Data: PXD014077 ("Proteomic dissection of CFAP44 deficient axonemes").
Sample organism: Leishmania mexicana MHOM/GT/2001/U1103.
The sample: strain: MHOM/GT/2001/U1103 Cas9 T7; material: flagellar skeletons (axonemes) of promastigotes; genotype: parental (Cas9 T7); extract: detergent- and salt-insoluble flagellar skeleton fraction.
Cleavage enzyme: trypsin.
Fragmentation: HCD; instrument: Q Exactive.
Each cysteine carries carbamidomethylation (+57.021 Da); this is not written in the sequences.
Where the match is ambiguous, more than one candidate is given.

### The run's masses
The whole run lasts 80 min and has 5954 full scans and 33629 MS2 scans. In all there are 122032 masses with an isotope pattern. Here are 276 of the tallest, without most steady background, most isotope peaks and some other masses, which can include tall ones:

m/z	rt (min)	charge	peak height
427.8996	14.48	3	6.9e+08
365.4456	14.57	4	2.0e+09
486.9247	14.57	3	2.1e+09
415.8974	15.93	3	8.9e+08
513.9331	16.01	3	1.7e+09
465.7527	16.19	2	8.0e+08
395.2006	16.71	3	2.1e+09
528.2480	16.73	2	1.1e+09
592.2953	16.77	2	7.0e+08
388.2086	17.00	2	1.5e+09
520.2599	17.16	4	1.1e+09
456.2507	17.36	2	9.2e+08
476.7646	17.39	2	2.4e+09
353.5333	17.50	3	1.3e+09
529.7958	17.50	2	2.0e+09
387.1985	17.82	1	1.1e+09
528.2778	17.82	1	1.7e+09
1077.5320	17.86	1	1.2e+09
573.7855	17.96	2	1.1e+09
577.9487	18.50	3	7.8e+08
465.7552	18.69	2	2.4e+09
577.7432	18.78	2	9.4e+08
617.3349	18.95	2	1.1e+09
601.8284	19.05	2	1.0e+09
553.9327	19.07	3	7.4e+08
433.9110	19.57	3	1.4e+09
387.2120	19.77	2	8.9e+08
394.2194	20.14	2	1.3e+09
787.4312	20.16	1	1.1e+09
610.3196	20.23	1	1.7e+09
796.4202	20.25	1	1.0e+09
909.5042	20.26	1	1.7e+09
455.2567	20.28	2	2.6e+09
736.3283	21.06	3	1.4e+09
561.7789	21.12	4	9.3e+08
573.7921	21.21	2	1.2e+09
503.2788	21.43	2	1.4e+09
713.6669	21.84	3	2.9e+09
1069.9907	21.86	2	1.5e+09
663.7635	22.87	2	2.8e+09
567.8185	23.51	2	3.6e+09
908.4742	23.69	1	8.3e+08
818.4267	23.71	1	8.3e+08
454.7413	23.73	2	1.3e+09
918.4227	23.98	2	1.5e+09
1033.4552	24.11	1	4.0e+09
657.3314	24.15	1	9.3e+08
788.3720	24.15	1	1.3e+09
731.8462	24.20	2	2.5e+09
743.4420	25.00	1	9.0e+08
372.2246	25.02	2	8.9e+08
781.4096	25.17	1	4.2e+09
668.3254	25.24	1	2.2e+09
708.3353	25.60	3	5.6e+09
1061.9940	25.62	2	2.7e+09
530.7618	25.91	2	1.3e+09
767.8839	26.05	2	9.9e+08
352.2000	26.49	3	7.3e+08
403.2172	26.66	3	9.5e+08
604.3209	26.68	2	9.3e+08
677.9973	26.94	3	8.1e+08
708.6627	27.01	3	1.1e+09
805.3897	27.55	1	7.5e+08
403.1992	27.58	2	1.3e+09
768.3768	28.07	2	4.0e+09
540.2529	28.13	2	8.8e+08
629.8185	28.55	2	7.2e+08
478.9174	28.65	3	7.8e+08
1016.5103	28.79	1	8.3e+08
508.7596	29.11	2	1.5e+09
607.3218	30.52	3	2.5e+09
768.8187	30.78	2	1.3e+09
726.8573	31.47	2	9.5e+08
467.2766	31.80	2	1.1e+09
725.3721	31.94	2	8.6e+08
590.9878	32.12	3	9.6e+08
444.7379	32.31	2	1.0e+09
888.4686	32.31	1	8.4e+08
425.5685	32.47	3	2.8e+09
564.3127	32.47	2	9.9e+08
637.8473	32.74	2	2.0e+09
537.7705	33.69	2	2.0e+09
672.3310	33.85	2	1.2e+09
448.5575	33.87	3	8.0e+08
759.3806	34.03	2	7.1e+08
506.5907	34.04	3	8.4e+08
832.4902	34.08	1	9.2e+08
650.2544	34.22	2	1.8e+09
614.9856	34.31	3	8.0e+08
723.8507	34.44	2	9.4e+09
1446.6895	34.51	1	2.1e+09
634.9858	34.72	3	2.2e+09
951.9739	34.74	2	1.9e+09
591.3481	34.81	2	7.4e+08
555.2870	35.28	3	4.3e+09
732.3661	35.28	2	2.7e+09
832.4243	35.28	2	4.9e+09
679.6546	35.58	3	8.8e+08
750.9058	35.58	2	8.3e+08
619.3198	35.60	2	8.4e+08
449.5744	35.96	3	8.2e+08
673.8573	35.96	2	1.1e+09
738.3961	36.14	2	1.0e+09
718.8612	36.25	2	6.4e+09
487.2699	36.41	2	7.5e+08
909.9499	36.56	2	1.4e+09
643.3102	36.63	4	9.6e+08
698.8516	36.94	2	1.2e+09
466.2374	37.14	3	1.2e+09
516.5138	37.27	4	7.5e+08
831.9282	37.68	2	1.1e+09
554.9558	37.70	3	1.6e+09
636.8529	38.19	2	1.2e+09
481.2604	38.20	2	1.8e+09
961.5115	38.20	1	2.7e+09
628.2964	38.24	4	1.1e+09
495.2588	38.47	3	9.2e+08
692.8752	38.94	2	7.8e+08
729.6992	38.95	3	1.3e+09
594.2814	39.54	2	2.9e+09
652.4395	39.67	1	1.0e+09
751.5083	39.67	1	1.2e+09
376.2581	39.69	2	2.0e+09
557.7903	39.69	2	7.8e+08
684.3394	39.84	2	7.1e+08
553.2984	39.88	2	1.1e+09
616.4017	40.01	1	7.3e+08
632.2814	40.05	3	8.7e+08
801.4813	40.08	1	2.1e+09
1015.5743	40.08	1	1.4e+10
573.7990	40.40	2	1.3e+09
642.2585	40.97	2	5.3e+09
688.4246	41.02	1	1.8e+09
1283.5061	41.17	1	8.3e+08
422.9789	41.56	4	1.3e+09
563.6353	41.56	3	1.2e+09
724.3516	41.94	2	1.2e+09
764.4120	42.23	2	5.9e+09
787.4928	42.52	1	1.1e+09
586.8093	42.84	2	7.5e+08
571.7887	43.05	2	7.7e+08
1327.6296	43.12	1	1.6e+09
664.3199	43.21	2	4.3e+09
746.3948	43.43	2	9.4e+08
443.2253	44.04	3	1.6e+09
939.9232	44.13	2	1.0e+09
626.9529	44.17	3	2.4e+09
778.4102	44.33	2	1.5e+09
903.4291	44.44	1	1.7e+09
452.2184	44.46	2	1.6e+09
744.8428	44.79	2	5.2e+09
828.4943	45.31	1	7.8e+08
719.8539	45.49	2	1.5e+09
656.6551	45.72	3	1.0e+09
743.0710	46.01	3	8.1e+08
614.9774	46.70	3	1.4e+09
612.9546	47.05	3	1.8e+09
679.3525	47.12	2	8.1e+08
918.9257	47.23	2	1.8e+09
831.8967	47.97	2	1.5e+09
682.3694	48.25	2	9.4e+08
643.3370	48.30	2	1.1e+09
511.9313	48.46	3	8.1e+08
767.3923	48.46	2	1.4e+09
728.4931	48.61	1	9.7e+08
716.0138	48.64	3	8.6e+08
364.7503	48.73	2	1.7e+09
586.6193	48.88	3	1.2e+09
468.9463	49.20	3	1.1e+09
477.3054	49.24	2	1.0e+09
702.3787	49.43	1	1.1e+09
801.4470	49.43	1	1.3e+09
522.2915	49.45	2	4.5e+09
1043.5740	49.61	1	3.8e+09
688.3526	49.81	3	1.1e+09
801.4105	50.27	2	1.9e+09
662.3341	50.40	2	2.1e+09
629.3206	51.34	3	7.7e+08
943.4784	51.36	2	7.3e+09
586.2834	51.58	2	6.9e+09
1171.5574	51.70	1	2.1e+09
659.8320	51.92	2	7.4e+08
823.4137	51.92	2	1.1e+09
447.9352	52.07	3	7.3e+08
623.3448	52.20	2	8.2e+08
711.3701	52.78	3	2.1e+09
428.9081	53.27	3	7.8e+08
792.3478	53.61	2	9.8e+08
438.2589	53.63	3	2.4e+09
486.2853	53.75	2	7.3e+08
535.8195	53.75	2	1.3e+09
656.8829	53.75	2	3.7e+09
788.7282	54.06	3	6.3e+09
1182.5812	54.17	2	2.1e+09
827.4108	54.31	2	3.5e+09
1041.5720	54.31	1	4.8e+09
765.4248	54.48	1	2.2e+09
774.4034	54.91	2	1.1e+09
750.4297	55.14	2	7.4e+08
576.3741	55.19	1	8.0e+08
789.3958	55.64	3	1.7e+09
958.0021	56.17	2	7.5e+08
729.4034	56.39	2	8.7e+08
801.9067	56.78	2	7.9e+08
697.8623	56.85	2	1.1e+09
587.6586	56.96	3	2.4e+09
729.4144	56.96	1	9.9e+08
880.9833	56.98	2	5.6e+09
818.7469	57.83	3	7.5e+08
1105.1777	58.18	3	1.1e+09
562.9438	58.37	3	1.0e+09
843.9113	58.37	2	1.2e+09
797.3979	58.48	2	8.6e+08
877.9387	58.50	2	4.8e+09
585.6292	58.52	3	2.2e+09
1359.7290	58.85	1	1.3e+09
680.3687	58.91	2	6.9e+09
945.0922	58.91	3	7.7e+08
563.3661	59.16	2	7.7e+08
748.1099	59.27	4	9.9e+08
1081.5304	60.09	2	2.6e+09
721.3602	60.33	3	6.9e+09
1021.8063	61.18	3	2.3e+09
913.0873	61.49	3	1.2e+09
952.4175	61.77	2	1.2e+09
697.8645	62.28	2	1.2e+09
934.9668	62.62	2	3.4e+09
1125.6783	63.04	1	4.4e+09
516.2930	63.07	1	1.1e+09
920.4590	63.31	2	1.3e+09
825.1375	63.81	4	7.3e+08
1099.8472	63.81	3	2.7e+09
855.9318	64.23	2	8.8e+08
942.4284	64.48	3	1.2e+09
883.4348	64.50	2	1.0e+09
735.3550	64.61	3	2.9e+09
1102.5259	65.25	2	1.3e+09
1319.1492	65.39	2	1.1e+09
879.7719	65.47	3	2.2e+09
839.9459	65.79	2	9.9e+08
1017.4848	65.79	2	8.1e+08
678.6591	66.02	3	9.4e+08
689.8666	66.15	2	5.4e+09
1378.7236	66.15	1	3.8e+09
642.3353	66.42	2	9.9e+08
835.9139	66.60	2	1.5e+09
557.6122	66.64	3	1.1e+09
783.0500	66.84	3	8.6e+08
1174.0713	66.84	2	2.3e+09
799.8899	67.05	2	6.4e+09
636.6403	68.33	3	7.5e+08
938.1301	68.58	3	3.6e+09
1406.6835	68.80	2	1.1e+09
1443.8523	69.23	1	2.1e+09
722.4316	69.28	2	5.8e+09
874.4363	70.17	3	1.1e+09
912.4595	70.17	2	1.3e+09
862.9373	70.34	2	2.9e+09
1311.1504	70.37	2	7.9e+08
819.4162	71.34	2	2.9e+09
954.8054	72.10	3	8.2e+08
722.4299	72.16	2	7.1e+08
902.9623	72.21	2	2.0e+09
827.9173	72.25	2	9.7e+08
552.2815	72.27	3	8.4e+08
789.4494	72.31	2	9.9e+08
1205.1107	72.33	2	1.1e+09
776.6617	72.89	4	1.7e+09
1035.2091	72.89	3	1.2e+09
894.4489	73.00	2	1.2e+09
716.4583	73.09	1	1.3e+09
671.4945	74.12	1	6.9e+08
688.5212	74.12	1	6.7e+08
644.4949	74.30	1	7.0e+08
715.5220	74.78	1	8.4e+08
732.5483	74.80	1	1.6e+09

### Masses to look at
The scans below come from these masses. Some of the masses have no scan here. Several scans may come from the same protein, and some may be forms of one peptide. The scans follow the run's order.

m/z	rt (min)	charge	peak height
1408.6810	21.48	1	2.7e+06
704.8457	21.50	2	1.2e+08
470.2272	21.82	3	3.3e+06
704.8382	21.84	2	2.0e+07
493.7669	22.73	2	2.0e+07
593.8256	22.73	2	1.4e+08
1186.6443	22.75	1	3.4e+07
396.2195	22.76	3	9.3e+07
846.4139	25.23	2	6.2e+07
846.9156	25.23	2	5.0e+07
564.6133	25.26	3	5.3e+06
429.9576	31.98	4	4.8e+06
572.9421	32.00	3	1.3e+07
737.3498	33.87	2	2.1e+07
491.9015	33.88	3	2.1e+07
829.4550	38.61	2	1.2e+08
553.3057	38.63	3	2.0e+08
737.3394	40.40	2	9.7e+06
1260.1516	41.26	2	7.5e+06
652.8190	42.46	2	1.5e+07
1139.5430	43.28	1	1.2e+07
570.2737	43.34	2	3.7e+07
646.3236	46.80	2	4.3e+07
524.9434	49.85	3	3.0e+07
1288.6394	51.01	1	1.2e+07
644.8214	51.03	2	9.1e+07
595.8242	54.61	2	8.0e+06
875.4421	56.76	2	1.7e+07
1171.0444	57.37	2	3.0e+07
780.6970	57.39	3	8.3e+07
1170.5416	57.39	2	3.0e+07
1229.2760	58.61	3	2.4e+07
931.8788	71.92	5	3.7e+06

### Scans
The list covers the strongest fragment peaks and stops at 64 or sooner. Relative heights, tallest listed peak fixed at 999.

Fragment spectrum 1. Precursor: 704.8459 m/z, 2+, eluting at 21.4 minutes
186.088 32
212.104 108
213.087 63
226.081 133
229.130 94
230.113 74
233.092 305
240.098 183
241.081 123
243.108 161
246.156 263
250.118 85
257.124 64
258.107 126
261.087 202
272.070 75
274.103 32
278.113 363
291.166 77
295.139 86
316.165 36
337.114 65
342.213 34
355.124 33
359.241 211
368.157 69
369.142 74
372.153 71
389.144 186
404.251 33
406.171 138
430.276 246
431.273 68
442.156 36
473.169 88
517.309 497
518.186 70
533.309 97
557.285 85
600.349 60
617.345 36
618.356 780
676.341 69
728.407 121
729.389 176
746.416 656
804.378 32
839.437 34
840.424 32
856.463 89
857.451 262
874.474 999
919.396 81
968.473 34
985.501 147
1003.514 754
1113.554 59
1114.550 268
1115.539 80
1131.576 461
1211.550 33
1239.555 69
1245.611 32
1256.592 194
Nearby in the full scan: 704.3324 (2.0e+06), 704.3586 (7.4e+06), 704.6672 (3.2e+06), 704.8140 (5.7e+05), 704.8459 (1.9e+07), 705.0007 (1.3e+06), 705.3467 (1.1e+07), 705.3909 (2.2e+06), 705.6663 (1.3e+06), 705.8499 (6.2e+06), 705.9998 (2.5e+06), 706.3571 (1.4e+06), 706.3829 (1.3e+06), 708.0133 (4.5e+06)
Matched peaks: y2 +AR = 246.16, y3 +L = 359.24, y4 +A = 430.28, y5 +S = 517.31, y6 +T = 618.36, y7 +Q = 746.42, y8 +Q = 874.47, y9 +E = 1003.51, y10 +Q = 1131.58, y11 +N = 1245.61, b2 +YN = 278.11, b3 +Q = 406.17, y2-17 = 229.13, y3-17 = 342.21, y6-18 = 600.35, y7-18 = 728.41, y7-17 = 729.39, y8-18 = 856.46, y8-17 = 857.45, y9-18 = 985.50, y10-18 = 1113.55, y10-17 = 1114.55, y10-18^2 = 557.29, b2-17 = 261.09, b3-17 = 389.14, b4-17 = 518.19, a2 = 250.12, int QT-18 = 212.10, int QT = 230.11, int QE-18 = 240.10, int NQ = 243.11, int QQ = 257.12, int QE = 258.11, int NQE = 372.15
Top hit: YNQEQQTSALAR - 99%

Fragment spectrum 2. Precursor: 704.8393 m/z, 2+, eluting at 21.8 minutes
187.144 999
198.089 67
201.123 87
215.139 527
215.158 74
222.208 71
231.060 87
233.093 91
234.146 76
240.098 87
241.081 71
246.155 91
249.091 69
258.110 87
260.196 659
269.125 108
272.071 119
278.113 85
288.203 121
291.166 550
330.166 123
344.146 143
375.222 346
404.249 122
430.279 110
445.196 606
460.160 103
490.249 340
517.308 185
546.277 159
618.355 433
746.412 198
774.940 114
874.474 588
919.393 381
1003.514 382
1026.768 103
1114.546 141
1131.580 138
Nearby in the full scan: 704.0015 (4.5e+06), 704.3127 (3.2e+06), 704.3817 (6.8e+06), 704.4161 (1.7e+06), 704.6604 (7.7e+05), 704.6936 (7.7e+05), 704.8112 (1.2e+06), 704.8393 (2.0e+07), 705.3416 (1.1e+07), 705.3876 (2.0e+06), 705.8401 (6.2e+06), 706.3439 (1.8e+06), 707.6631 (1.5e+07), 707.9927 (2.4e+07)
The same precursor as scan 1 and at about the same time. Shared peaks include that scan's y2, y4, y5, y6, y7, y8, y9 and y10.
Matched peaks: y2 +AR = 246.16, y4 +AL = 430.28, y5 +S = 517.31, y6 +T = 618.36, y7 +Q = 746.41, y8 +Q = 874.47, y9 +E = 1003.51, y10 +Q = 1131.58, b2 +YN = 278.11, y10-17 = 1114.55
Top hit: YNQEQQTSALAR - 90%

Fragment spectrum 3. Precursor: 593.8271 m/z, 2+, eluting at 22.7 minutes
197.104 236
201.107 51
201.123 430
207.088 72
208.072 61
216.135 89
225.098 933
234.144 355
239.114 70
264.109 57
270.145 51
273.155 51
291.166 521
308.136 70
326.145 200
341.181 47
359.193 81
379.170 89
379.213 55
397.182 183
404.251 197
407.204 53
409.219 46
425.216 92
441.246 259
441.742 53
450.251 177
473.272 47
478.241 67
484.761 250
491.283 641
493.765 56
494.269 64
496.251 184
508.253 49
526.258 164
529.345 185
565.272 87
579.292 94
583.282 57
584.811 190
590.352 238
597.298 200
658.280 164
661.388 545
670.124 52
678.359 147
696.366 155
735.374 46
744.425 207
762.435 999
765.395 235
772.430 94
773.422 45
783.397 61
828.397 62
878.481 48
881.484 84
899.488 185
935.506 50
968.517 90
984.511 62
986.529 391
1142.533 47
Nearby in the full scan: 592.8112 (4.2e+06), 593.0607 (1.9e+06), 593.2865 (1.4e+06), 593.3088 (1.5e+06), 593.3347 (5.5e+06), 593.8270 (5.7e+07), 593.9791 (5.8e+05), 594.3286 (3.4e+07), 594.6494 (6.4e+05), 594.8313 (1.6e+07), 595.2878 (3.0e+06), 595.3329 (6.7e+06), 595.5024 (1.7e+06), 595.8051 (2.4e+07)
Matched peaks: y2 +SK = 234.14, y3 +G = 291.17, y4 +L = 404.25, y5 +S = 491.28, y6 +V = 590.35, y7 +A = 661.39, y8 +T = 762.44, y9 +H = 899.49, y9^2 = 450.25, y10 +S = 986.53, y10^2 = 493.77, b2 +SI = 201.12, b4 +SH = 425.22, b5 +T = 526.26, b6 +A = 597.30, b7 +V = 696.37, b8 +S = 783.40, y2-18 = 216.14, y3-18 = 273.16, y5-18 = 473.27, y8-18 = 744.43, y9-18 = 881.48, y9-18^2 = 441.25, y9-17^2 = 441.74, y10-18 = 968.52, y10-18^2 = 484.76, b3-18 = 270.15, b4-18 = 407.20, b5-18 = 508.25, b6-18 = 579.29, b7-18 = 678.36, b8-18 = 765.40, b9-18 = 878.48, b10-18 = 935.51, p-18^2 = 584.81, int SH-28 = 197.10, int SH-18 = 207.09, int SH = 225.10, int HT = 239.11, int SHT-18 = 308.14, int SHT = 326.15, int TAVS = 359.19, int SHTA = 397.18, int HTAV = 409.22, y10^2 iso1 = 494.27
Top hit: SISHTAVSLGSK - 99%

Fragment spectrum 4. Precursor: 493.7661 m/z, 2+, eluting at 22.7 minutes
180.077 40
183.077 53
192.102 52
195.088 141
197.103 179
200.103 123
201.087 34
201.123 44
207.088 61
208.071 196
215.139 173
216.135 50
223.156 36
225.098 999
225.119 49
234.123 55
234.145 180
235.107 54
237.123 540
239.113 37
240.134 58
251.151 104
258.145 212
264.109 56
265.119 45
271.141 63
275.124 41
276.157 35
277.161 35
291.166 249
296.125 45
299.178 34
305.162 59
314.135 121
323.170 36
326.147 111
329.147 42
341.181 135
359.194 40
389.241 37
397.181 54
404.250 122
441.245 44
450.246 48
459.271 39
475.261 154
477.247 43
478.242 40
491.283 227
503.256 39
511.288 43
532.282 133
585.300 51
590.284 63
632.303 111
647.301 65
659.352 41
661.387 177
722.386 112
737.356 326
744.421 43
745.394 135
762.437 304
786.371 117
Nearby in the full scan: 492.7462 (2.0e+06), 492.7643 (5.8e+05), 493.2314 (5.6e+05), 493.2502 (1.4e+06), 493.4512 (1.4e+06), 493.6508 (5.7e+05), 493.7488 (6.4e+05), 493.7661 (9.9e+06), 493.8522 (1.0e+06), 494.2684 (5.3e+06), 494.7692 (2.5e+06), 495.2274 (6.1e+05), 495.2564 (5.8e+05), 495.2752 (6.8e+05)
Against scan 3, this peptide measures about 200.12 Da lighter. The two peak together, so the shorter may have broken off the longer in the ion source. The peaks in common include scan 3's y2, y3, y4, y5, y7, y8 and y9^2. Moved by the same mass: that scan's b4 to 225.10 (b2 here), b6 to 397.18 (b4 here).
Matched peaks: y2 +SK = 234.15, y3 +G = 291.17, y4 +L = 404.25, y5 +S = 491.28, y7 +AV = 661.39, y8 +T = 762.44, y9^2 +H = 450.25, b2 +SH = 225.10, b3 +T = 326.15, b4 +A = 397.18, y2-18 = 216.14, y8-18 = 744.42, y9-18^2 = 441.25, b2-18 = 207.09, b5-18 = 478.24, a2 = 197.10, int SL = 201.12, int HT = 239.11, int AVS-18 = 240.13, int AVS = 258.15, int TAVS = 359.19
Top hit: SHTAVSLGSK - 99%

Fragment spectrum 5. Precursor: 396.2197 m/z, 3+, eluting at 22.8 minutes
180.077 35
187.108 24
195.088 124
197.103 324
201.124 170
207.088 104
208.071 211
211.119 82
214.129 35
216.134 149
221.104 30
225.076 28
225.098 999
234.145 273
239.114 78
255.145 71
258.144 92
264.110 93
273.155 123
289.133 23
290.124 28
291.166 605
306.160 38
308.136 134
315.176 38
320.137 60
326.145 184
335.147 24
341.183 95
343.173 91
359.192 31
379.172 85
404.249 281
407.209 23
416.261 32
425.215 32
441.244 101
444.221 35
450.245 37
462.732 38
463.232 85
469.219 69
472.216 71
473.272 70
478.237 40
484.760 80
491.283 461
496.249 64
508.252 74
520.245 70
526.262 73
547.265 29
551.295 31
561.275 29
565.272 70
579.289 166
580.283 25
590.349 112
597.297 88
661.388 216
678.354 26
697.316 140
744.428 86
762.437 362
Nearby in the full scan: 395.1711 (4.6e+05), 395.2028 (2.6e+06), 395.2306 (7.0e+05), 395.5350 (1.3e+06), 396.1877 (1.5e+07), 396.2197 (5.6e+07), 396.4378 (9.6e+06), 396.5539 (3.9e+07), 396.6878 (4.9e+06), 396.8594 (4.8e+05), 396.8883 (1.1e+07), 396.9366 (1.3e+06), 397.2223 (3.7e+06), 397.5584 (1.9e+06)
Same neutral mass as scan 3, at another charge and at about the same time. The peaks in common include scan 3's y2, y3, y4, y5, y6, y7, y8 and y9^2.
Matched peaks: y2 +SK = 234.15, y3 +G = 291.17, y4 +L = 404.25, y5 +S = 491.28, y6 +V = 590.35, y7 +A = 661.39, y8 +T = 762.44, y9^2 +H = 450.25, b2 +SI = 201.12, b4 +SH = 425.22, b5 +T = 526.26, b6 +A = 597.30, y2-18 = 216.13, y3-18 = 273.16, y5-18 = 473.27, y8-18 = 744.43, y9-18^2 = 441.24, y10-18^2 = 484.76, b4-18 = 407.21, b5-18 = 508.25, b6-18 = 579.29, b7-18 = 678.35, int VS = 187.11, int SH-28 = 197.10, int SH-18 = 207.09, int HT-28 = 211.12, int HT-18 = 221.10, int SH = 225.10, int HT = 239.11, int AVS = 258.14, int SHT-18 = 308.14, int SHT = 326.15, int TAVS = 359.19
Top hit: SISHTAVSLGSK - 99%

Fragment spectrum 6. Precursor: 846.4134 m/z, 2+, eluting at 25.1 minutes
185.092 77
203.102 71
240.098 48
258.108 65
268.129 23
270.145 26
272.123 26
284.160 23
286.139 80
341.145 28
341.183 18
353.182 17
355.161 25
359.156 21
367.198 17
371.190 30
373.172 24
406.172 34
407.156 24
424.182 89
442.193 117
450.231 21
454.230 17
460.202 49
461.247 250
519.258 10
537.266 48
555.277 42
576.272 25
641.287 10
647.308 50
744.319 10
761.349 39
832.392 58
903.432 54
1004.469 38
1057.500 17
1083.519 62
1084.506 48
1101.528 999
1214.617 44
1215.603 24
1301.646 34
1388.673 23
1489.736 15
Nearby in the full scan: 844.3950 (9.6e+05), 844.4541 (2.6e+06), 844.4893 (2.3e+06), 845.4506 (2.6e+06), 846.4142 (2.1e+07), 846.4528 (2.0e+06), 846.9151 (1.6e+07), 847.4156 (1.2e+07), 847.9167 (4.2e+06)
Matched peaks: y5 = 461.25, y6 +D = 576.27, y7 +A = 647.31, y8 +N = 761.35, y9 +A = 832.39, y10 +A = 903.43, y11 +T = 1004.47, y12 +P = 1101.53, y13 +I = 1214.62, y14 +S = 1301.65, y15 +S = 1388.67, y16 +T = 1489.74, b2 +TT = 203.10, y8-17 = 744.32, y12-18 = 1083.52, y12-17 = 1084.51, b2-18 = 185.09, b3-18 = 286.14, b4-18 = 373.17, b5-18 = 460.20, int PTA = 270.15, int PTAA = 341.18
Top hit: TTTSSIPTAANADSGAAR - 99%

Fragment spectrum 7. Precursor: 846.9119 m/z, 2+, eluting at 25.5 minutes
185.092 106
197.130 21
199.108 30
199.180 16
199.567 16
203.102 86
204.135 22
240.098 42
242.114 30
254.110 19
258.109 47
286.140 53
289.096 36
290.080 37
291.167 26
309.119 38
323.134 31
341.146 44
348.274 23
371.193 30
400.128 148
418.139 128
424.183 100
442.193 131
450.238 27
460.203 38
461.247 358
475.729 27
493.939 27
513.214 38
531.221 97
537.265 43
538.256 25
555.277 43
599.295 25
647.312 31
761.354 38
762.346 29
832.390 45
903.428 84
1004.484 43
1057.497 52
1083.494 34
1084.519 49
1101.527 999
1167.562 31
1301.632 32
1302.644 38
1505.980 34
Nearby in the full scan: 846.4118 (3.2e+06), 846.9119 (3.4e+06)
Matched peaks: y5 = 461.25, y7 +AD = 647.31, y8 +N = 761.35, y9 +A = 832.39, y10 +A = 903.43, y11 +T = 1004.48, y12 +P = 1101.53, y14 +SI = 1301.63, b2 +TT = 203.10, y13-17^2 = 599.30, b2-18 = 185.09, b3-18 = 286.14, b5-18 = 460.20, int PT = 199.11, y14 iso1 = 1302.64
Top hit: TTTSSIPTAANADSGAAR as its M+1 isotope - 99%

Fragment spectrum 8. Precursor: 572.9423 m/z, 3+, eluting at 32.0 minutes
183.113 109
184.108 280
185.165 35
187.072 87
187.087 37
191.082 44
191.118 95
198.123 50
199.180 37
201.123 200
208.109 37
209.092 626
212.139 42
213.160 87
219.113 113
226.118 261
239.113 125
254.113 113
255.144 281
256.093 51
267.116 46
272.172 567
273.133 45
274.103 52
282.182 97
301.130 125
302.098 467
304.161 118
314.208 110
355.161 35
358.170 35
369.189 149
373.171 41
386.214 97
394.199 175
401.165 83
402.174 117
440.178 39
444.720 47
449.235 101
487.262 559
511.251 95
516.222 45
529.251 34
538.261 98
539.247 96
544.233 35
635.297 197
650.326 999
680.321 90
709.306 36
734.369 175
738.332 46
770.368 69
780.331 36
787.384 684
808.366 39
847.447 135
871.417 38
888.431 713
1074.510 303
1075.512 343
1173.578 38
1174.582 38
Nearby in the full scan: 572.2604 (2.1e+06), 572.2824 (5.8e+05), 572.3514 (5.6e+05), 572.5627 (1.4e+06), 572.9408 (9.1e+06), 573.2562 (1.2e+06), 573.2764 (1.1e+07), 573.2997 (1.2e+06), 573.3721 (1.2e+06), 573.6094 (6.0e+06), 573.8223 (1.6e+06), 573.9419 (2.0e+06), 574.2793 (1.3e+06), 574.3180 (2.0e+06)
Matched peaks: y2 +PR = 272.17, y3 +N = 386.21, y4 +T = 487.26, y5 +Y = 650.33, y6 +H = 787.38, y6^2 = 394.20, y7 +T = 888.43, y7^2 = 444.72, y8 +W = 1074.51, y9 +V = 1173.58, y11^2 +GE = 680.32, b3 +NKN[+0.9840] = 358.17, b5 +GE = 544.23, y2-17 = 255.14, y3-17 = 369.19, b2-17 = 226.12, int GE = 187.07, int TH = 239.11, int HY-28 = 273.13, int HY = 301.13, int N[+0.9840]GE = 302.10, int N[+0.9840]GEV = 401.17, int THY = 402.17, int HYTN = 516.22, y8 iso1 = 1075.51, y9 iso1 = 1174.58
Top hit: NKN[+0.9840]GEVWTHYTNPR - 85%

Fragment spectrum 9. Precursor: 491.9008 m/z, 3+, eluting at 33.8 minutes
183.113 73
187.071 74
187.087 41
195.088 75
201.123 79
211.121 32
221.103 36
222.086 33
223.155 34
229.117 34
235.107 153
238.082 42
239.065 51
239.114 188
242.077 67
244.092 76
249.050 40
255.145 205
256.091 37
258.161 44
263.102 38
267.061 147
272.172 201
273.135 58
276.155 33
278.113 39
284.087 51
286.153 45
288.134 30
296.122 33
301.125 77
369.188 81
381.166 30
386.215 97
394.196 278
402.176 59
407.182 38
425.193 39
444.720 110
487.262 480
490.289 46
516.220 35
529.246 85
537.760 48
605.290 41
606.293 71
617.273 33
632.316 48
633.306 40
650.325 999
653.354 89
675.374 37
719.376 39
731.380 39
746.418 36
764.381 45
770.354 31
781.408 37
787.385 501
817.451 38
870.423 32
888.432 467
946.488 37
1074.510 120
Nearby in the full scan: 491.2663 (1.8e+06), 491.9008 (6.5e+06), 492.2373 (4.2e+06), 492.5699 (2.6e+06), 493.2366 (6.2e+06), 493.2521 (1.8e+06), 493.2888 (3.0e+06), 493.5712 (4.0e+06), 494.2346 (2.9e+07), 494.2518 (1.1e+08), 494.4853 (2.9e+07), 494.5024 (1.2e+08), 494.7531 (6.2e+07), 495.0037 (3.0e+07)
Against scan 8, this peptide measures about 243.12 Da lighter. Recurring here: scan 8's y3, y4, y5, y6, y6^2, y7, y7^2 and y8.
Matched peaks: y2 +PR = 272.17, y3 +N = 386.22, y4 +T = 487.26, y5 +Y = 650.33, y6 +H = 787.39, y6^2 = 394.20, y7 +T = 888.43, y7^2 = 444.72, y8 +W = 1074.51, y8^2 = 537.76, y2-17 = 255.15, y3-17 = 369.19, y5-18 = 632.32, y6-17 = 770.35, y7-18 = 870.42, y8-17^2 = 529.25, b3-17 = 284.09, int GE = 187.07, int EV-28 = 201.12, int TH-18 = 221.10, int EV = 229.12, int TH = 239.11, int VW-28 = 258.16, int VW = 286.15, int WT = 288.13, int THY = 402.18, int WTH-18 = 407.18, int WTH = 425.19, int HYTN = 516.22
Top hit: NGEVWTHYTNPR - 99%

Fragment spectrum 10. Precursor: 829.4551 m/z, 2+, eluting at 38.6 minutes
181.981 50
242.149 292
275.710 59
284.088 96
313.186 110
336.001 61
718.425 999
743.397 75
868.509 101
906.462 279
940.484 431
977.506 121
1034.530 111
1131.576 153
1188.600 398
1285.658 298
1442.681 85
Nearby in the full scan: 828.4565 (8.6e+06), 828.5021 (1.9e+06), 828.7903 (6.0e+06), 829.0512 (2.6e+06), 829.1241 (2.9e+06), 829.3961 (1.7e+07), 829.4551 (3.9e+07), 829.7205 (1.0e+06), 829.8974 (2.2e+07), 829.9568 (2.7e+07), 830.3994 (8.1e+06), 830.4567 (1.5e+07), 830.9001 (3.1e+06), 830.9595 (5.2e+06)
Matched peaks: y6 = 718.43, b2 +LQ = 242.15, b3 +A = 313.19, b8 = 940.48
Top hit: LQAVQERDPAYVLR - 60%
Likely interfering peptide: EGDAPGPGAYTGEIAPR, charge 2, m/z 829.40; its peaks: y8 = 906.46, y9 = 977.51, y10 = 1034.53, y11 = 1131.58, y12 = 1188.60, y13 = 1285.66

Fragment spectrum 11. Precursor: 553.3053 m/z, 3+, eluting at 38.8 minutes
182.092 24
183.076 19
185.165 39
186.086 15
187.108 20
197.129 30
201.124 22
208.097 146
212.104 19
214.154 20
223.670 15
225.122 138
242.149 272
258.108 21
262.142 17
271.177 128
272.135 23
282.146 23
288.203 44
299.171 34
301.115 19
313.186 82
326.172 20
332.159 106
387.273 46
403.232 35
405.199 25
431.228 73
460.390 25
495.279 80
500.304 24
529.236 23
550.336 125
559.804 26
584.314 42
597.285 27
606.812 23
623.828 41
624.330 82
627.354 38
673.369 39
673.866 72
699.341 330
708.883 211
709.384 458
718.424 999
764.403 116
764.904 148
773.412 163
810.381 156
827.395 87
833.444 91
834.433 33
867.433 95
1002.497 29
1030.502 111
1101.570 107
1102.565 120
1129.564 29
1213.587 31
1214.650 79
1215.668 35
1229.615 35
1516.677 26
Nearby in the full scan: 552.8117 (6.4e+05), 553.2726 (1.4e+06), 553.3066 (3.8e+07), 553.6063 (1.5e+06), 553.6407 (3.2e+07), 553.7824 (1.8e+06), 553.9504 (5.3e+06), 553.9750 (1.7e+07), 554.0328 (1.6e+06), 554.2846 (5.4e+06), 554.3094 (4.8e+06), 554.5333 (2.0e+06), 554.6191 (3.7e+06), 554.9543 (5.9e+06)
Matched peaks: y2 +LR = 288.20, y3 +V = 387.27, y4 +Y = 550.34, y6 +PA = 718.42, y7 +D = 833.44, y8^2 +R = 495.28, y9^2 +E = 559.80, y10^2 +Q = 623.83, y11^2 +V = 673.37, y12^2 +A = 708.88, b2 +LQ = 242.15, b3 +A = 313.19, y2-17 = 271.18, y9-17 = 1101.57, y10-17 = 1229.62, y13-17^2 = 764.40, b2-17 = 225.12, a2 = 214.15, int QE = 258.11, int RD = 272.14, int QAV = 299.17, int PAY = 332.16, int PAYV = 431.23, int QERD = 529.24, y13-17^2 iso1 = 764.90, y9-17 iso1 = 1102.57
Top hit: LQAVQERDPAYVLR - 99%

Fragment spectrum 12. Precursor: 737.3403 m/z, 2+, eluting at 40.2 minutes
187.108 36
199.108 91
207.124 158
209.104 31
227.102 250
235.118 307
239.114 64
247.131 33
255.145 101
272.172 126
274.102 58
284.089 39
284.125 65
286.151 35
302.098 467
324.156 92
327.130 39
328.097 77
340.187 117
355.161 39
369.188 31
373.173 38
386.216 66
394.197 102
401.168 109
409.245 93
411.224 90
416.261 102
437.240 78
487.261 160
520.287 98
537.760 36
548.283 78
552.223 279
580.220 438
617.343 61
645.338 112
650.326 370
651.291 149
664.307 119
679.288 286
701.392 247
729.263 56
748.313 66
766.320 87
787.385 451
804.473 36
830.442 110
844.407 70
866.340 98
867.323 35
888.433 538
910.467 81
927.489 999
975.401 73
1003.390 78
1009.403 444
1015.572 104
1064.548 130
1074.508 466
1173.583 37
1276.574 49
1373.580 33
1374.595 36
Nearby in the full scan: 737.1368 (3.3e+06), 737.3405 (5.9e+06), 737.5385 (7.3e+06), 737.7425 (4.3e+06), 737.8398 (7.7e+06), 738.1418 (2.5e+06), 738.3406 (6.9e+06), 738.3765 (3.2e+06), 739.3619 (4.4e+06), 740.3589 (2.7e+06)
Same neutral mass as scan 9, at another charge, but 6 min later. Recurring here: that scan's y3, y4, y5, y6, y6^2, y7, y8 and y8^2.
Matched peaks: y2 +PR = 272.17, y3 +N = 386.22, y4 +T = 487.26, y5 +Y = 650.33, y6 +H = 787.39, y6^2 = 394.20, y7 +T = 888.43, y8 +W = 1074.51, y8^2 = 537.76, y9 +V = 1173.58, y2-17 = 255.15, y3-17 = 369.19, b3-17 = 284.09
Top hit: NGEVWTHYTNPR - 90%

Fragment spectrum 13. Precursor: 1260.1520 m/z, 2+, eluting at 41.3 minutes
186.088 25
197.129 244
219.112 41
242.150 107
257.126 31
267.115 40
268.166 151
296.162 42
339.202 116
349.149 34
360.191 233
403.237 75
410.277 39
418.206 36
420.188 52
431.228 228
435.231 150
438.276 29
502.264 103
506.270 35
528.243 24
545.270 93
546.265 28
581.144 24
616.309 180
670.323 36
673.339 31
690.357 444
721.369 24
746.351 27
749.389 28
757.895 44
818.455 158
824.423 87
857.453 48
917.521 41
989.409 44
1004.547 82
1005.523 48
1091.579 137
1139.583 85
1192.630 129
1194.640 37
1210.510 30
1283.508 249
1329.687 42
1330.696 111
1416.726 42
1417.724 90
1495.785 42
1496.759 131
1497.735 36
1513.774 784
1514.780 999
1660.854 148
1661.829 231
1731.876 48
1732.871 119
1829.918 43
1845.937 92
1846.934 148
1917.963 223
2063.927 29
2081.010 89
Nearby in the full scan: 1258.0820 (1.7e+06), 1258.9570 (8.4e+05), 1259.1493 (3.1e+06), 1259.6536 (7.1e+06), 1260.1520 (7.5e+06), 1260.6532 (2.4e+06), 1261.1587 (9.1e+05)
Matched peaks: y3 +PYR = 435.23, y4 +A = 506.27, y6 +PS = 690.36, y7 +K = 818.46, y8 +V = 917.52, y9 +S = 1004.55, y10 +S = 1091.58, y11 +T = 1192.63, y12 +H = 1329.69, y13 +S = 1416.73, y14 +P = 1513.77, y15 +F = 1660.85, y16 +A = 1731.88, y17 +N = 1845.94, b3 +AVA = 242.15, b4 +P = 339.20, b5 +V = 438.28, b9 = 857.45, y3-17 = 418.21, y6-17 = 673.34, y14-18 = 1495.79, y14-17 = 1496.76, a5 = 410.28, int ANA = 257.13, int VAP = 268.17, int YAN = 349.15, int PVY = 360.19, int YANA = 420.19, int APVY = 431.23, int PVYAN = 545.27, int PVYANA = 616.31, y12 iso1 = 1330.70, y13 iso1 = 1417.72, y14 iso1 = 1514.78, y16 iso1 = 1732.87, y17 iso1 = 1846.93
Top hit: AVAPVYANAFPSHTSSVKPSAPYR as its M+2 isotope - 95%

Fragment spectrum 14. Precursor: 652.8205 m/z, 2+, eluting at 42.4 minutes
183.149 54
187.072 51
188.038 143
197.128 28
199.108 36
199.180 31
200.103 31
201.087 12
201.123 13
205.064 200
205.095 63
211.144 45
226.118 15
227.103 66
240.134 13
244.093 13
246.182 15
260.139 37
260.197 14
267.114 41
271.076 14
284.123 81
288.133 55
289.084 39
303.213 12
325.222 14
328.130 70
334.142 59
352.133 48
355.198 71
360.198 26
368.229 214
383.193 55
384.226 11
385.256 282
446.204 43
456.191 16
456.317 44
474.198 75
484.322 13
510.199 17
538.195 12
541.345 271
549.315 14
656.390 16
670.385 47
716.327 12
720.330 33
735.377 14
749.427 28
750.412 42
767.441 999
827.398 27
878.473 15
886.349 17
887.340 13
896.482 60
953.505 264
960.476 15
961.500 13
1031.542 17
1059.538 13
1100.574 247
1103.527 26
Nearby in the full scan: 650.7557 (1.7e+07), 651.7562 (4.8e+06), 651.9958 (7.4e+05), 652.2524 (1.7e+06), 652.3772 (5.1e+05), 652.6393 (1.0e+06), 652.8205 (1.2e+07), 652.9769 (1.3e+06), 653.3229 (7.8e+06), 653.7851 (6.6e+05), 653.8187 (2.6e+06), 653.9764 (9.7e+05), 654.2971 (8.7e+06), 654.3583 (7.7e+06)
Matched peaks: y3 +PIR = 385.26, y4 +V = 484.32, y5 +G = 541.35, y6 +E = 670.39, y7 +P = 767.44, y7^2 = 384.23, y8 +E = 896.48, y9 +G = 953.51, y10 +F = 1100.57, b2 +GM[+15.9949] = 205.06, b3 +F = 352.13, b5 +GE = 538.20, y3-17 = 368.23, y7-18 = 749.43, y7-17 = 750.41, y8-18 = 878.47, b3-64 = 288.13, b5-64 = 474.20, a5 = 510.20, int PI-28 = 183.15, int GE = 187.07, int VP = 197.13, int EP-28 = 199.11, int FG = 205.10, int PI = 211.14, int EP = 227.10, int GEP = 284.12, int FGE = 334.14, int PEGV = 383.19
Top hit: GM[+15.9949]FGEPEGVPIR - 99%

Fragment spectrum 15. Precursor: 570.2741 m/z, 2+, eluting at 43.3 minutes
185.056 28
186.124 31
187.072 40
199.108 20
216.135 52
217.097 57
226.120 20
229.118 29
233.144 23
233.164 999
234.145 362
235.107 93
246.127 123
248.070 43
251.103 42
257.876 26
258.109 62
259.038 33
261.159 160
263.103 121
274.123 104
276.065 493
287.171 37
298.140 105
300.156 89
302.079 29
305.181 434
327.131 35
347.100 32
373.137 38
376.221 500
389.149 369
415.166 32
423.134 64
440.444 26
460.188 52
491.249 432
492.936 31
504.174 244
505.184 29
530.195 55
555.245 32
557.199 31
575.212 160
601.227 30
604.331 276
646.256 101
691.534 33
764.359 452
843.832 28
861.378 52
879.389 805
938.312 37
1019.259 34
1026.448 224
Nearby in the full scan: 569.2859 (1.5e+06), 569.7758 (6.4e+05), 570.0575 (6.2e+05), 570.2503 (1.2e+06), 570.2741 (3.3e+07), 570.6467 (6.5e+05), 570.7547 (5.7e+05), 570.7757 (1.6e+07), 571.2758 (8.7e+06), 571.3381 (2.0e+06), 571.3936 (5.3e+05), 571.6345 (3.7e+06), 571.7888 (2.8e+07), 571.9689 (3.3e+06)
Matched peaks: y2 +SK = 234.15, y3 +A = 305.18, y4 +A = 376.22, y5 +D = 491.25, y5^2 = 246.13, y6 +L = 604.33, y7 +C = 764.36, y8 +D = 879.39, y9 +F = 1026.45, b2 +LF = 261.16, y2-18 = 216.14, y3-18 = 287.17, y8-18 = 861.38, a2 = 233.16, int DA = 187.07, int LD = 229.12, int FD-28 = 235.11, int DC-28 = 248.07, int DAA = 258.11, int FD = 263.10, int CL = 274.12, int DC = 276.07, int LDA = 300.16, int DCL = 389.15, int FDC = 423.13, int CLDA = 460.19, int DCLD = 504.17
Top hit: LFDCLDAASK - 99%

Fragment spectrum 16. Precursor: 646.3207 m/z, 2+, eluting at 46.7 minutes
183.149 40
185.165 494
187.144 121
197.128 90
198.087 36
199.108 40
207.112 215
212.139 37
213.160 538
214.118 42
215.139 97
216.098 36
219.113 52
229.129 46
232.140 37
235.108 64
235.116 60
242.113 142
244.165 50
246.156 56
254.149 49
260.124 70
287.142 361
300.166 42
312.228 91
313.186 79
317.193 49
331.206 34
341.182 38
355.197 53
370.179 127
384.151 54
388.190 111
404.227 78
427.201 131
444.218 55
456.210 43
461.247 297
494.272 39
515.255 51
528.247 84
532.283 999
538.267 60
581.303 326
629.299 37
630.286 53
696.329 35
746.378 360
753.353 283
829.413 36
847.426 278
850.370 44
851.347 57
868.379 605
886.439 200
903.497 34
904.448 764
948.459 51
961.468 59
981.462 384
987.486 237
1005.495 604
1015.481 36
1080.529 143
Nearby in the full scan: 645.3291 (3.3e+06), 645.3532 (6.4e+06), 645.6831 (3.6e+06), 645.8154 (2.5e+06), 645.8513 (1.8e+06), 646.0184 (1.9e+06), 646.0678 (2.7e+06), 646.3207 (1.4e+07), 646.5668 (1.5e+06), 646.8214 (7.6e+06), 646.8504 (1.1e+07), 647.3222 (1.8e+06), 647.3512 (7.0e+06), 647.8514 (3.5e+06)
Matched peaks: y2 +AR = 246.16, y3 +A = 317.19, y4 +S = 404.23, y5 +G = 461.25, y6 +A = 532.28, y8 +VD = 746.38, y9 +T = 847.43, y10 +G = 904.45, y11 +T = 1005.50, b2 +[+42.0106]-MI = 287.14, b3 +T = 388.19, y2-17 = 229.13, y3-17 = 300.17, y5-17 = 444.22, y6-17 = 515.26, y7-18 = 629.30, y7-17 = 630.29, y9-18 = 829.41, y10-18 = 886.44, y11-18 = 987.49, b3-18 = 370.18, b4-18 = 427.20, b5-18 = 528.25, int IT-28 = 187.14, int IT-18 = 197.13, int AGS-18 = 198.09, int IT = 215.14, int AGS = 216.10, int TGT-18 = 242.11, int TGT = 260.12
Top hit: [+42.0106]-MITGTVDAGSAAR - 99%

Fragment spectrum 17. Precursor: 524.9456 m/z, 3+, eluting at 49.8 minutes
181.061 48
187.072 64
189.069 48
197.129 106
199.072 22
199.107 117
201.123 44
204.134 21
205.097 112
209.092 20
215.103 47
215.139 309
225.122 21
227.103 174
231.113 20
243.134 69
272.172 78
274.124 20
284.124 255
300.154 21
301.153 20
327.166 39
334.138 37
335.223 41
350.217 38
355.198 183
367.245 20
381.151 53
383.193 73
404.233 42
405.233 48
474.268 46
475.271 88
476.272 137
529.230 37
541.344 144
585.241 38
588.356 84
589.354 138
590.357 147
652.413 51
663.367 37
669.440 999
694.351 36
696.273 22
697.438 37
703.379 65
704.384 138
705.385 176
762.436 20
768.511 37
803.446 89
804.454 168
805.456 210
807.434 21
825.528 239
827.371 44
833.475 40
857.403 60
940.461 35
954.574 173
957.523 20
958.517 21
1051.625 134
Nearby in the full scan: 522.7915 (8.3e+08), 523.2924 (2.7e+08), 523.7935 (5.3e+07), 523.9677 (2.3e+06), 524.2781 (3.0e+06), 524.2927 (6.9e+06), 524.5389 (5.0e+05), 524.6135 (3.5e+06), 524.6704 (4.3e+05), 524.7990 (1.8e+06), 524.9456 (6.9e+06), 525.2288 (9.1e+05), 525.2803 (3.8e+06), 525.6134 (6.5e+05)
Matched peaks: y2 +GK = 204.13, y6 = 669.44, y6^2 = 335.22, y7 +V = 768.51, y8 +G = 825.53, y9 +E = 954.57, y10 +P = 1051.63, b2 +GM = 189.07, y6-17 = 652.41, int GEP = 284.12, int FGE = 334.14, int PIR = 367.25, int PEGV = 383.19
Top hit: GMFGEPEGVPIRVGK - 99%

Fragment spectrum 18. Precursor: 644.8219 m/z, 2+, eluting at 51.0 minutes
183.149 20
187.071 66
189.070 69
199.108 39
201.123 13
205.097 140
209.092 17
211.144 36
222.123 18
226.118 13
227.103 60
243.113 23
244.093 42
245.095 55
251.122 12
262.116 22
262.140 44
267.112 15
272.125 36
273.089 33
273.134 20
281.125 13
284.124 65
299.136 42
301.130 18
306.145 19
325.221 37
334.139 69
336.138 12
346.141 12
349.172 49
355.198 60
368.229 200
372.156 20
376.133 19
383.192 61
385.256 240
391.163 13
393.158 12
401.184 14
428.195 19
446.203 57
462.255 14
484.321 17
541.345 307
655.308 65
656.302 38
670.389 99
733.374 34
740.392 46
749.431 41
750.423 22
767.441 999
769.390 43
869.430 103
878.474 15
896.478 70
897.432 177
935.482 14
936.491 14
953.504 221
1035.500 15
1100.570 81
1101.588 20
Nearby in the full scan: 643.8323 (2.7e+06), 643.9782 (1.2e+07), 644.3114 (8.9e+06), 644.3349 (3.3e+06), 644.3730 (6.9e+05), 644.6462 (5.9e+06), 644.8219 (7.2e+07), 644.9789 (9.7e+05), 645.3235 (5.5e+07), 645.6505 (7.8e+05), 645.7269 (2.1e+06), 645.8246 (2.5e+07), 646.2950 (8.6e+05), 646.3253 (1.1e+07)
Against scan 14, the neutral mass is about 16.00 Da lighter. Recurring here: that scan's y3, y4, y5, y6, y7, y8, y9 and y10. Moved by the same mass: scan 14's b2 to 189.07, b3 to 336.14.
Matched peaks: y3 +PIR = 385.26, y4 +V = 484.32, y5 +G = 541.35, y6 +E = 670.39, y7 +P = 767.44, y8 +E = 896.48, y9 +G = 953.50, y10 +F = 1100.57, b2 +GM = 189.07, b3 +F = 336.14, b4 +G = 393.16, y3-17 = 368.23, y7-18 = 749.43, y7-17 = 750.42, y8-18 = 878.47, int PI-28 = 183.15, int GE = 187.07, int EP-28 = 199.11, int FG = 205.10, int EP-18 = 209.09, int PI = 211.14, int EP = 227.10, int GEP = 284.12, int FGE = 334.14, int PEGV = 383.19
Top hit: GMFGEPEGVPIR - 99%
Likely interfering peptide: RFYMGLEHYGVDLSDK, charge 3, m/z 643.98; its peaks: y2 = 262.14, y3 = 349.17, y4 = 462.26, y7 = 733.37, b7 = 897.43

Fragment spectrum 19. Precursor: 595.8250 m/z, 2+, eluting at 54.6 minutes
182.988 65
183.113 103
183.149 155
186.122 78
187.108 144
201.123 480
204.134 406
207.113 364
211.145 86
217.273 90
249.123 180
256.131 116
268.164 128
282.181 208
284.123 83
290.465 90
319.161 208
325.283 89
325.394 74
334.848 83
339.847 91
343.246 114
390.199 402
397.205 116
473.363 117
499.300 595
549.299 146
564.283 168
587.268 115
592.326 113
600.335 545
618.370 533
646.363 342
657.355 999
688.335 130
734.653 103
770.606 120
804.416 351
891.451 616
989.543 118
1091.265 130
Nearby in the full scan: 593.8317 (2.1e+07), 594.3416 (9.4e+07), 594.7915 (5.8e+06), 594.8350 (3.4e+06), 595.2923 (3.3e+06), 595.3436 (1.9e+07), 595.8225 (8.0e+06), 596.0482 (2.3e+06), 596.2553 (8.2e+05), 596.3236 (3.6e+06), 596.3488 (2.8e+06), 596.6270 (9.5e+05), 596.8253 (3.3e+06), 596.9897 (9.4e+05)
Matched peaks: y2 +GK = 204.13, y3 +D = 319.16, y4 +A = 390.20, y6 +PL = 600.34, y7 +G = 657.36, y9 +SF = 891.45, b2 +IS = 201.12, y2-18 = 186.12, y2-17 = 187.11, b2-18 = 183.11, b3-18 = 282.18, int PL-28 = 183.15, int PL = 211.15, int GPL = 268.16, int PLAD = 397.21
Top hit: ISVSFGPLADGK - 99%

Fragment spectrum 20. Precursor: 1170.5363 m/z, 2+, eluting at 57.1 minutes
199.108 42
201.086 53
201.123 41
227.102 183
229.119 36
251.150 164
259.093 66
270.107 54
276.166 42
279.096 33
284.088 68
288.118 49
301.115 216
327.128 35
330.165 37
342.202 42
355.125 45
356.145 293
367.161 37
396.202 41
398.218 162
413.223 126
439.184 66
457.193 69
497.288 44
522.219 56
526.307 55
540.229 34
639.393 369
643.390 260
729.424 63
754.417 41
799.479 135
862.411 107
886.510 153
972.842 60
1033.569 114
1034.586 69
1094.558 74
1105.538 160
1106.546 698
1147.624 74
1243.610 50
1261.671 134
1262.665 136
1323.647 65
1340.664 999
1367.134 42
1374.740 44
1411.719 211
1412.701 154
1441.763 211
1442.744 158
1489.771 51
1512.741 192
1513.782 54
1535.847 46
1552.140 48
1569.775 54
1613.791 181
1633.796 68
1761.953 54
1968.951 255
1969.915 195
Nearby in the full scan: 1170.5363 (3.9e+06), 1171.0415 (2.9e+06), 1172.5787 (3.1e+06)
Matched peaks: y2 +TR = 276.17, y3 +H = 413.22, y4 +L = 526.31, y5 +L = 639.39, y6 +D = 754.42, y10 = 1243.61, y11 +P = 1340.66, y12 +A = 1411.72, y13 +T = 1512.74, y14 +T = 1613.79, y17 +PEE = 1968.95, b3 +GNE = 301.12, y3-17 = 396.20, y11-17 = 1323.65, b3-17 = 284.09, b4-17 = 355.13, int SLE = 330.17, int DLL = 342.20, int PEE = 356.15, int PEET = 457.19
Top hit: GNEAPEETTAPCSLEDLLHTR - 90%

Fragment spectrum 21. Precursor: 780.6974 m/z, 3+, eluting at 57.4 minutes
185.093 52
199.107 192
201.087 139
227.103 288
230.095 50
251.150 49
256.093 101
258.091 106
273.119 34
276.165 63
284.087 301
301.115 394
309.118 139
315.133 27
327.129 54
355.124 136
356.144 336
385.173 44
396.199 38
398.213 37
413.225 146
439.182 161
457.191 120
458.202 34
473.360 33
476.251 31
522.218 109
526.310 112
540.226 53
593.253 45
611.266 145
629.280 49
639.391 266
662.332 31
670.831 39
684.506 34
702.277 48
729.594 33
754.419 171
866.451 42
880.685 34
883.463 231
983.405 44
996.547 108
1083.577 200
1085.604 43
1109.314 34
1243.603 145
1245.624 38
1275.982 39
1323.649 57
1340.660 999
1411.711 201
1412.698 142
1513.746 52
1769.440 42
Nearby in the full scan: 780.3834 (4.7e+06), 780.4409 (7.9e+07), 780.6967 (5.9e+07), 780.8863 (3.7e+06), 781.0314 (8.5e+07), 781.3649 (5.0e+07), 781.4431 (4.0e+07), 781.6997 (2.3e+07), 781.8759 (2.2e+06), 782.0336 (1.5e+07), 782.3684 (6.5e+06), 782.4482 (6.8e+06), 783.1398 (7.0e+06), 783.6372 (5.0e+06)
The same neutral mass as scan 20, in a different charge state and at about the same time. Recurring here: that scan's y2, y3, y4, y5, y6, y10, y11 and y12.
Matched peaks: y2 +TR = 276.17, y3 +H = 413.23, y4 +L = 526.31, y5 +L = 639.39, y6 +D = 754.42, y7 +E = 883.46, y8 +L = 996.55, y9 +S = 1083.58, y10 +C = 1243.60, y11 +P = 1340.66, y11^2 = 670.83, y12 +A = 1411.71, b3 +GNE = 301.12, y3-17 = 396.20, y11-17 = 1323.65, b3-17 = 284.09, b4-17 = 355.12, b10-17 = 983.41, a3 = 273.12, int PE-28 = 199.11, int EA = 201.09, int PE = 227.10, int PC-28 = 230.10, int LH = 251.15, int PC = 258.09, int PEE = 356.14, int PEET = 457.19, int PCSL = 458.20, int PEETTA = 629.28, int PCSLED = 702.28
Top hit: GNEAPEETTAPCSLEDLLHTR - 99%

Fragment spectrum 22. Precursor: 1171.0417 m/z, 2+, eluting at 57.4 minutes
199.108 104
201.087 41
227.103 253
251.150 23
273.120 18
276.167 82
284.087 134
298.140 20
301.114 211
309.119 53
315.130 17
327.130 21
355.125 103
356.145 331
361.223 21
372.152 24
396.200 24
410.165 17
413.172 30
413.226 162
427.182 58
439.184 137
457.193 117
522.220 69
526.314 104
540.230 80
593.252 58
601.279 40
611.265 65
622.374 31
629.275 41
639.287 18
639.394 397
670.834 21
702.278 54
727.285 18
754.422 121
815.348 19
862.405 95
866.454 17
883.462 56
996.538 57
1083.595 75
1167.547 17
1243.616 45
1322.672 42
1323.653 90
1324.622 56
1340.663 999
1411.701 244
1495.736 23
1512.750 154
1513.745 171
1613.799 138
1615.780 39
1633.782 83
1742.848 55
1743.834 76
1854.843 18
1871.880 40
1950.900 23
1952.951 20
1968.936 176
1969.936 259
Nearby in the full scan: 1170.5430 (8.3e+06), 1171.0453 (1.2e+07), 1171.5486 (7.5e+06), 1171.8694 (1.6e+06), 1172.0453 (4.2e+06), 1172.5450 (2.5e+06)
Matched peaks: y2 +TR = 276.17, y3 +H = 413.23, y4 +L = 526.31, y5 +L = 639.39, y6 +D = 754.42, y7 +E = 883.46, y8 +L = 996.54, y10 +CS = 1243.62, y11 +P = 1340.66, y11^2 = 670.83, y12 +A = 1411.70, y13 +T = 1512.75, y14 +T = 1613.80, y15 +E = 1742.85, y16 +E = 1871.88, y17 +P = 1968.94, b3 +GNE = 301.11, b4 +A = 372.15, b7 +PEE = 727.29, y3-17 = 396.20, y5-17 = 622.37, y13-17 = 1495.74, y16-17 = 1854.84, b3-17 = 284.09, b4-17 = 355.13, a3 = 273.12, int PE-28 = 199.11, int EA = 201.09, int PE = 227.10, int LH = 251.15, int EAP = 298.14, int NEA = 315.13, int PEE = 356.15, int EAPE = 427.18, int PEET = 457.19, int PEETTA = 629.28, int PCSLED = 702.28, y13 iso1 = 1513.75, y17 iso1 = 1969.94
Top hit: GNEAPEETTAPCSLEDLLHTR as its M+1 isotope - 99%

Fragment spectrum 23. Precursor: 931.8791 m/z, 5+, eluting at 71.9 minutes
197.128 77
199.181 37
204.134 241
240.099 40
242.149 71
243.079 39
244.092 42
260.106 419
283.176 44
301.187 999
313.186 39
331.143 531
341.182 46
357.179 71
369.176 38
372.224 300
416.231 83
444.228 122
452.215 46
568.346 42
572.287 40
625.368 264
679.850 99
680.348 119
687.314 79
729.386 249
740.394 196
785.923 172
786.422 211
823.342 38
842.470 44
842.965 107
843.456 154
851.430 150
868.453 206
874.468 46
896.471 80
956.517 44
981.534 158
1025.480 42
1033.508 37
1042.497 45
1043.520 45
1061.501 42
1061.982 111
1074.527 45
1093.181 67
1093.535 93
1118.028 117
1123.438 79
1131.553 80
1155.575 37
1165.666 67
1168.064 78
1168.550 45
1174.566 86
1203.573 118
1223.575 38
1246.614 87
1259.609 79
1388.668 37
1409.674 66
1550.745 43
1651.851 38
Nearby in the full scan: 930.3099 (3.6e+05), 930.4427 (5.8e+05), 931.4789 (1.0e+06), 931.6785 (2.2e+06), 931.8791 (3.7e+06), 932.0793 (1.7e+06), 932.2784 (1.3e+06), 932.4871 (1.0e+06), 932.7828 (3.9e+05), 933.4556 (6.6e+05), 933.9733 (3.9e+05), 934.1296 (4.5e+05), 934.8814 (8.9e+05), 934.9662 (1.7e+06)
Matched peaks: y8 = 874.47, y10 +QE = 1131.55, b11^2 = 679.85, b12^2 +V = 729.39, b13^2 +L = 785.92, b14^2 +L = 842.47, b11^2 iso1 = 680.35, b13^2 iso1 = 786.42, b14^2 iso1 = 842.97
Top hit: ERVTMLLSHYQVLLPVEQASFM[+15.9949]QELERYNQEQQTSALAR as its M+3 isotope - 25% or ERVTMLLSHYQVLLPVEQASFM[+15.9949]QELERYN[+0.9840]QEQQTSALAR as its M+2 isotope - 25% or ERVTMLLSHYQVLLPVEQASFM[+15.9949]QELERYNQ[+0.9840]EQQTSALAR as its M+2 isotope - 5%
A deamidated peptide is hard to tell from a heavier isotope of the unmodified one.

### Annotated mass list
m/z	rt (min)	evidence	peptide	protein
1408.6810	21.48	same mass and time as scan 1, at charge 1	YNQEQQTSALAR	EF-hand domain-containing protein (E9ALV6)
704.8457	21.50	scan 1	YNQEQQTSALAR	EF-hand domain-containing protein (E9ALV6)
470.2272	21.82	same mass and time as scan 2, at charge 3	YNQEQQTSALAR	EF-hand domain-containing protein (E9ALV6)
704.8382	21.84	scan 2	YNQEQQTSALAR	EF-hand domain-containing protein (E9ALV6)
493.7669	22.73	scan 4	SHTAVSLGSK	EF-hand domain-containing protein (E9ALV6)
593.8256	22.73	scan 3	SISHTAVSLGSK	EF-hand domain-containing protein (E9ALV6)
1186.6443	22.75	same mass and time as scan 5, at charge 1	SISHTAVSLGSK	EF-hand domain-containing protein (E9ALV6)
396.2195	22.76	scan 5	SISHTAVSLGSK	EF-hand domain-containing protein (E9ALV6)
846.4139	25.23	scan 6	TTTSSIPTAANADSGAAR	EF-hand domain-containing protein (E9ALV6)
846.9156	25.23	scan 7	TTTSSIPTAANADSGAAR as its M+1 isotope	EF-hand domain-containing protein (E9ALV6)
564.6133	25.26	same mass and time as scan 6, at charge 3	TTTSSIPTAANADSGAAR	EF-hand domain-containing protein (E9ALV6)
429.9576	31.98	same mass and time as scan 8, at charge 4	NKN[+0.9840]GEVWTHYTNPR	EF-hand domain-containing protein (E9ALV6)
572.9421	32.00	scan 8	NKN[+0.9840]GEVWTHYTNPR	EF-hand domain-containing protein (E9ALV6)
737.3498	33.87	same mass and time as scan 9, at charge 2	NGEVWTHYTNPR	EF-hand domain-containing protein (E9ALV6)
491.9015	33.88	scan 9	NGEVWTHYTNPR	EF-hand domain-containing protein (E9ALV6)
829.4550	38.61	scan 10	LQAVQERDPAYVLR (uncertain)	EF-hand domain-containing protein (E9ALV6), if the peptide is right
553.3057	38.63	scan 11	LQAVQERDPAYVLR	EF-hand domain-containing protein (E9ALV6)
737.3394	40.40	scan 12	NGEVWTHYTNPR	EF-hand domain-containing protein (E9ALV6)
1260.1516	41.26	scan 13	AVAPVYANAFPSHTSSVKPSAPYR as its M+2 isotope	EF-hand domain-containing protein (E9ALV6)
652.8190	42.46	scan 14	GM[+15.9949]FGEPEGVPIR	EF-hand domain-containing protein (E9ALV6)
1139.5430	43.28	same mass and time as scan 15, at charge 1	LFDCLDAASK	EF-hand domain-containing protein (E9ALV6)
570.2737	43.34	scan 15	LFDCLDAASK	EF-hand domain-containing protein (E9ALV6)
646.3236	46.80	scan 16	[+42.0106]-MITGTVDAGSAAR	EF-hand domain-containing protein (E9ALV6)
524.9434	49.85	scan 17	GMFGEPEGVPIRVGK	EF-hand domain-containing protein (E9ALV6)
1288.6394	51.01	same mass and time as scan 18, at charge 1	GMFGEPEGVPIR	EF-hand domain-containing protein (E9ALV6)
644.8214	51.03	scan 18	GMFGEPEGVPIR	EF-hand domain-containing protein (E9ALV6)
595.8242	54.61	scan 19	ISVSFGPLADGK	EF-hand domain-containing protein (E9ALV6)
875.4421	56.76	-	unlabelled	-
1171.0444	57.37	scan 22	GNEAPEETTAPCSLEDLLHTR as its M+1 isotope	EF-hand domain-containing protein (E9ALV6)
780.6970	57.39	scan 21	GNEAPEETTAPCSLEDLLHTR	EF-hand domain-containing protein (E9ALV6)
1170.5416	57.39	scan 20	GNEAPEETTAPCSLEDLLHTR	EF-hand domain-containing protein (E9ALV6)
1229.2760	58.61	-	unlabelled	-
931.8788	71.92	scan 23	ERVTMLLSHYQVLLPVEQASFM[+15.9949]QELERYNQEQQTSALAR as its M+3 isotope (only a guess)	EF-hand domain-containing protein (E9ALV6), if the peptide is right

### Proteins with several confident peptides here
- Scans 1, 2, 3, 4, 5, 6, 7, 8, 9, 11, 12, 13, 14, 15, 16, 17, 18, 19, 20, 21 and 22: 14 peptides of EF-hand domain-containing protein (LMXM_08_29_1170, E9ALV6). These scans cover residues 1-13, 22-31, 59-146, 171-200 and 221-244 of its 363 residues. Scans 10 and 23 may belong here too.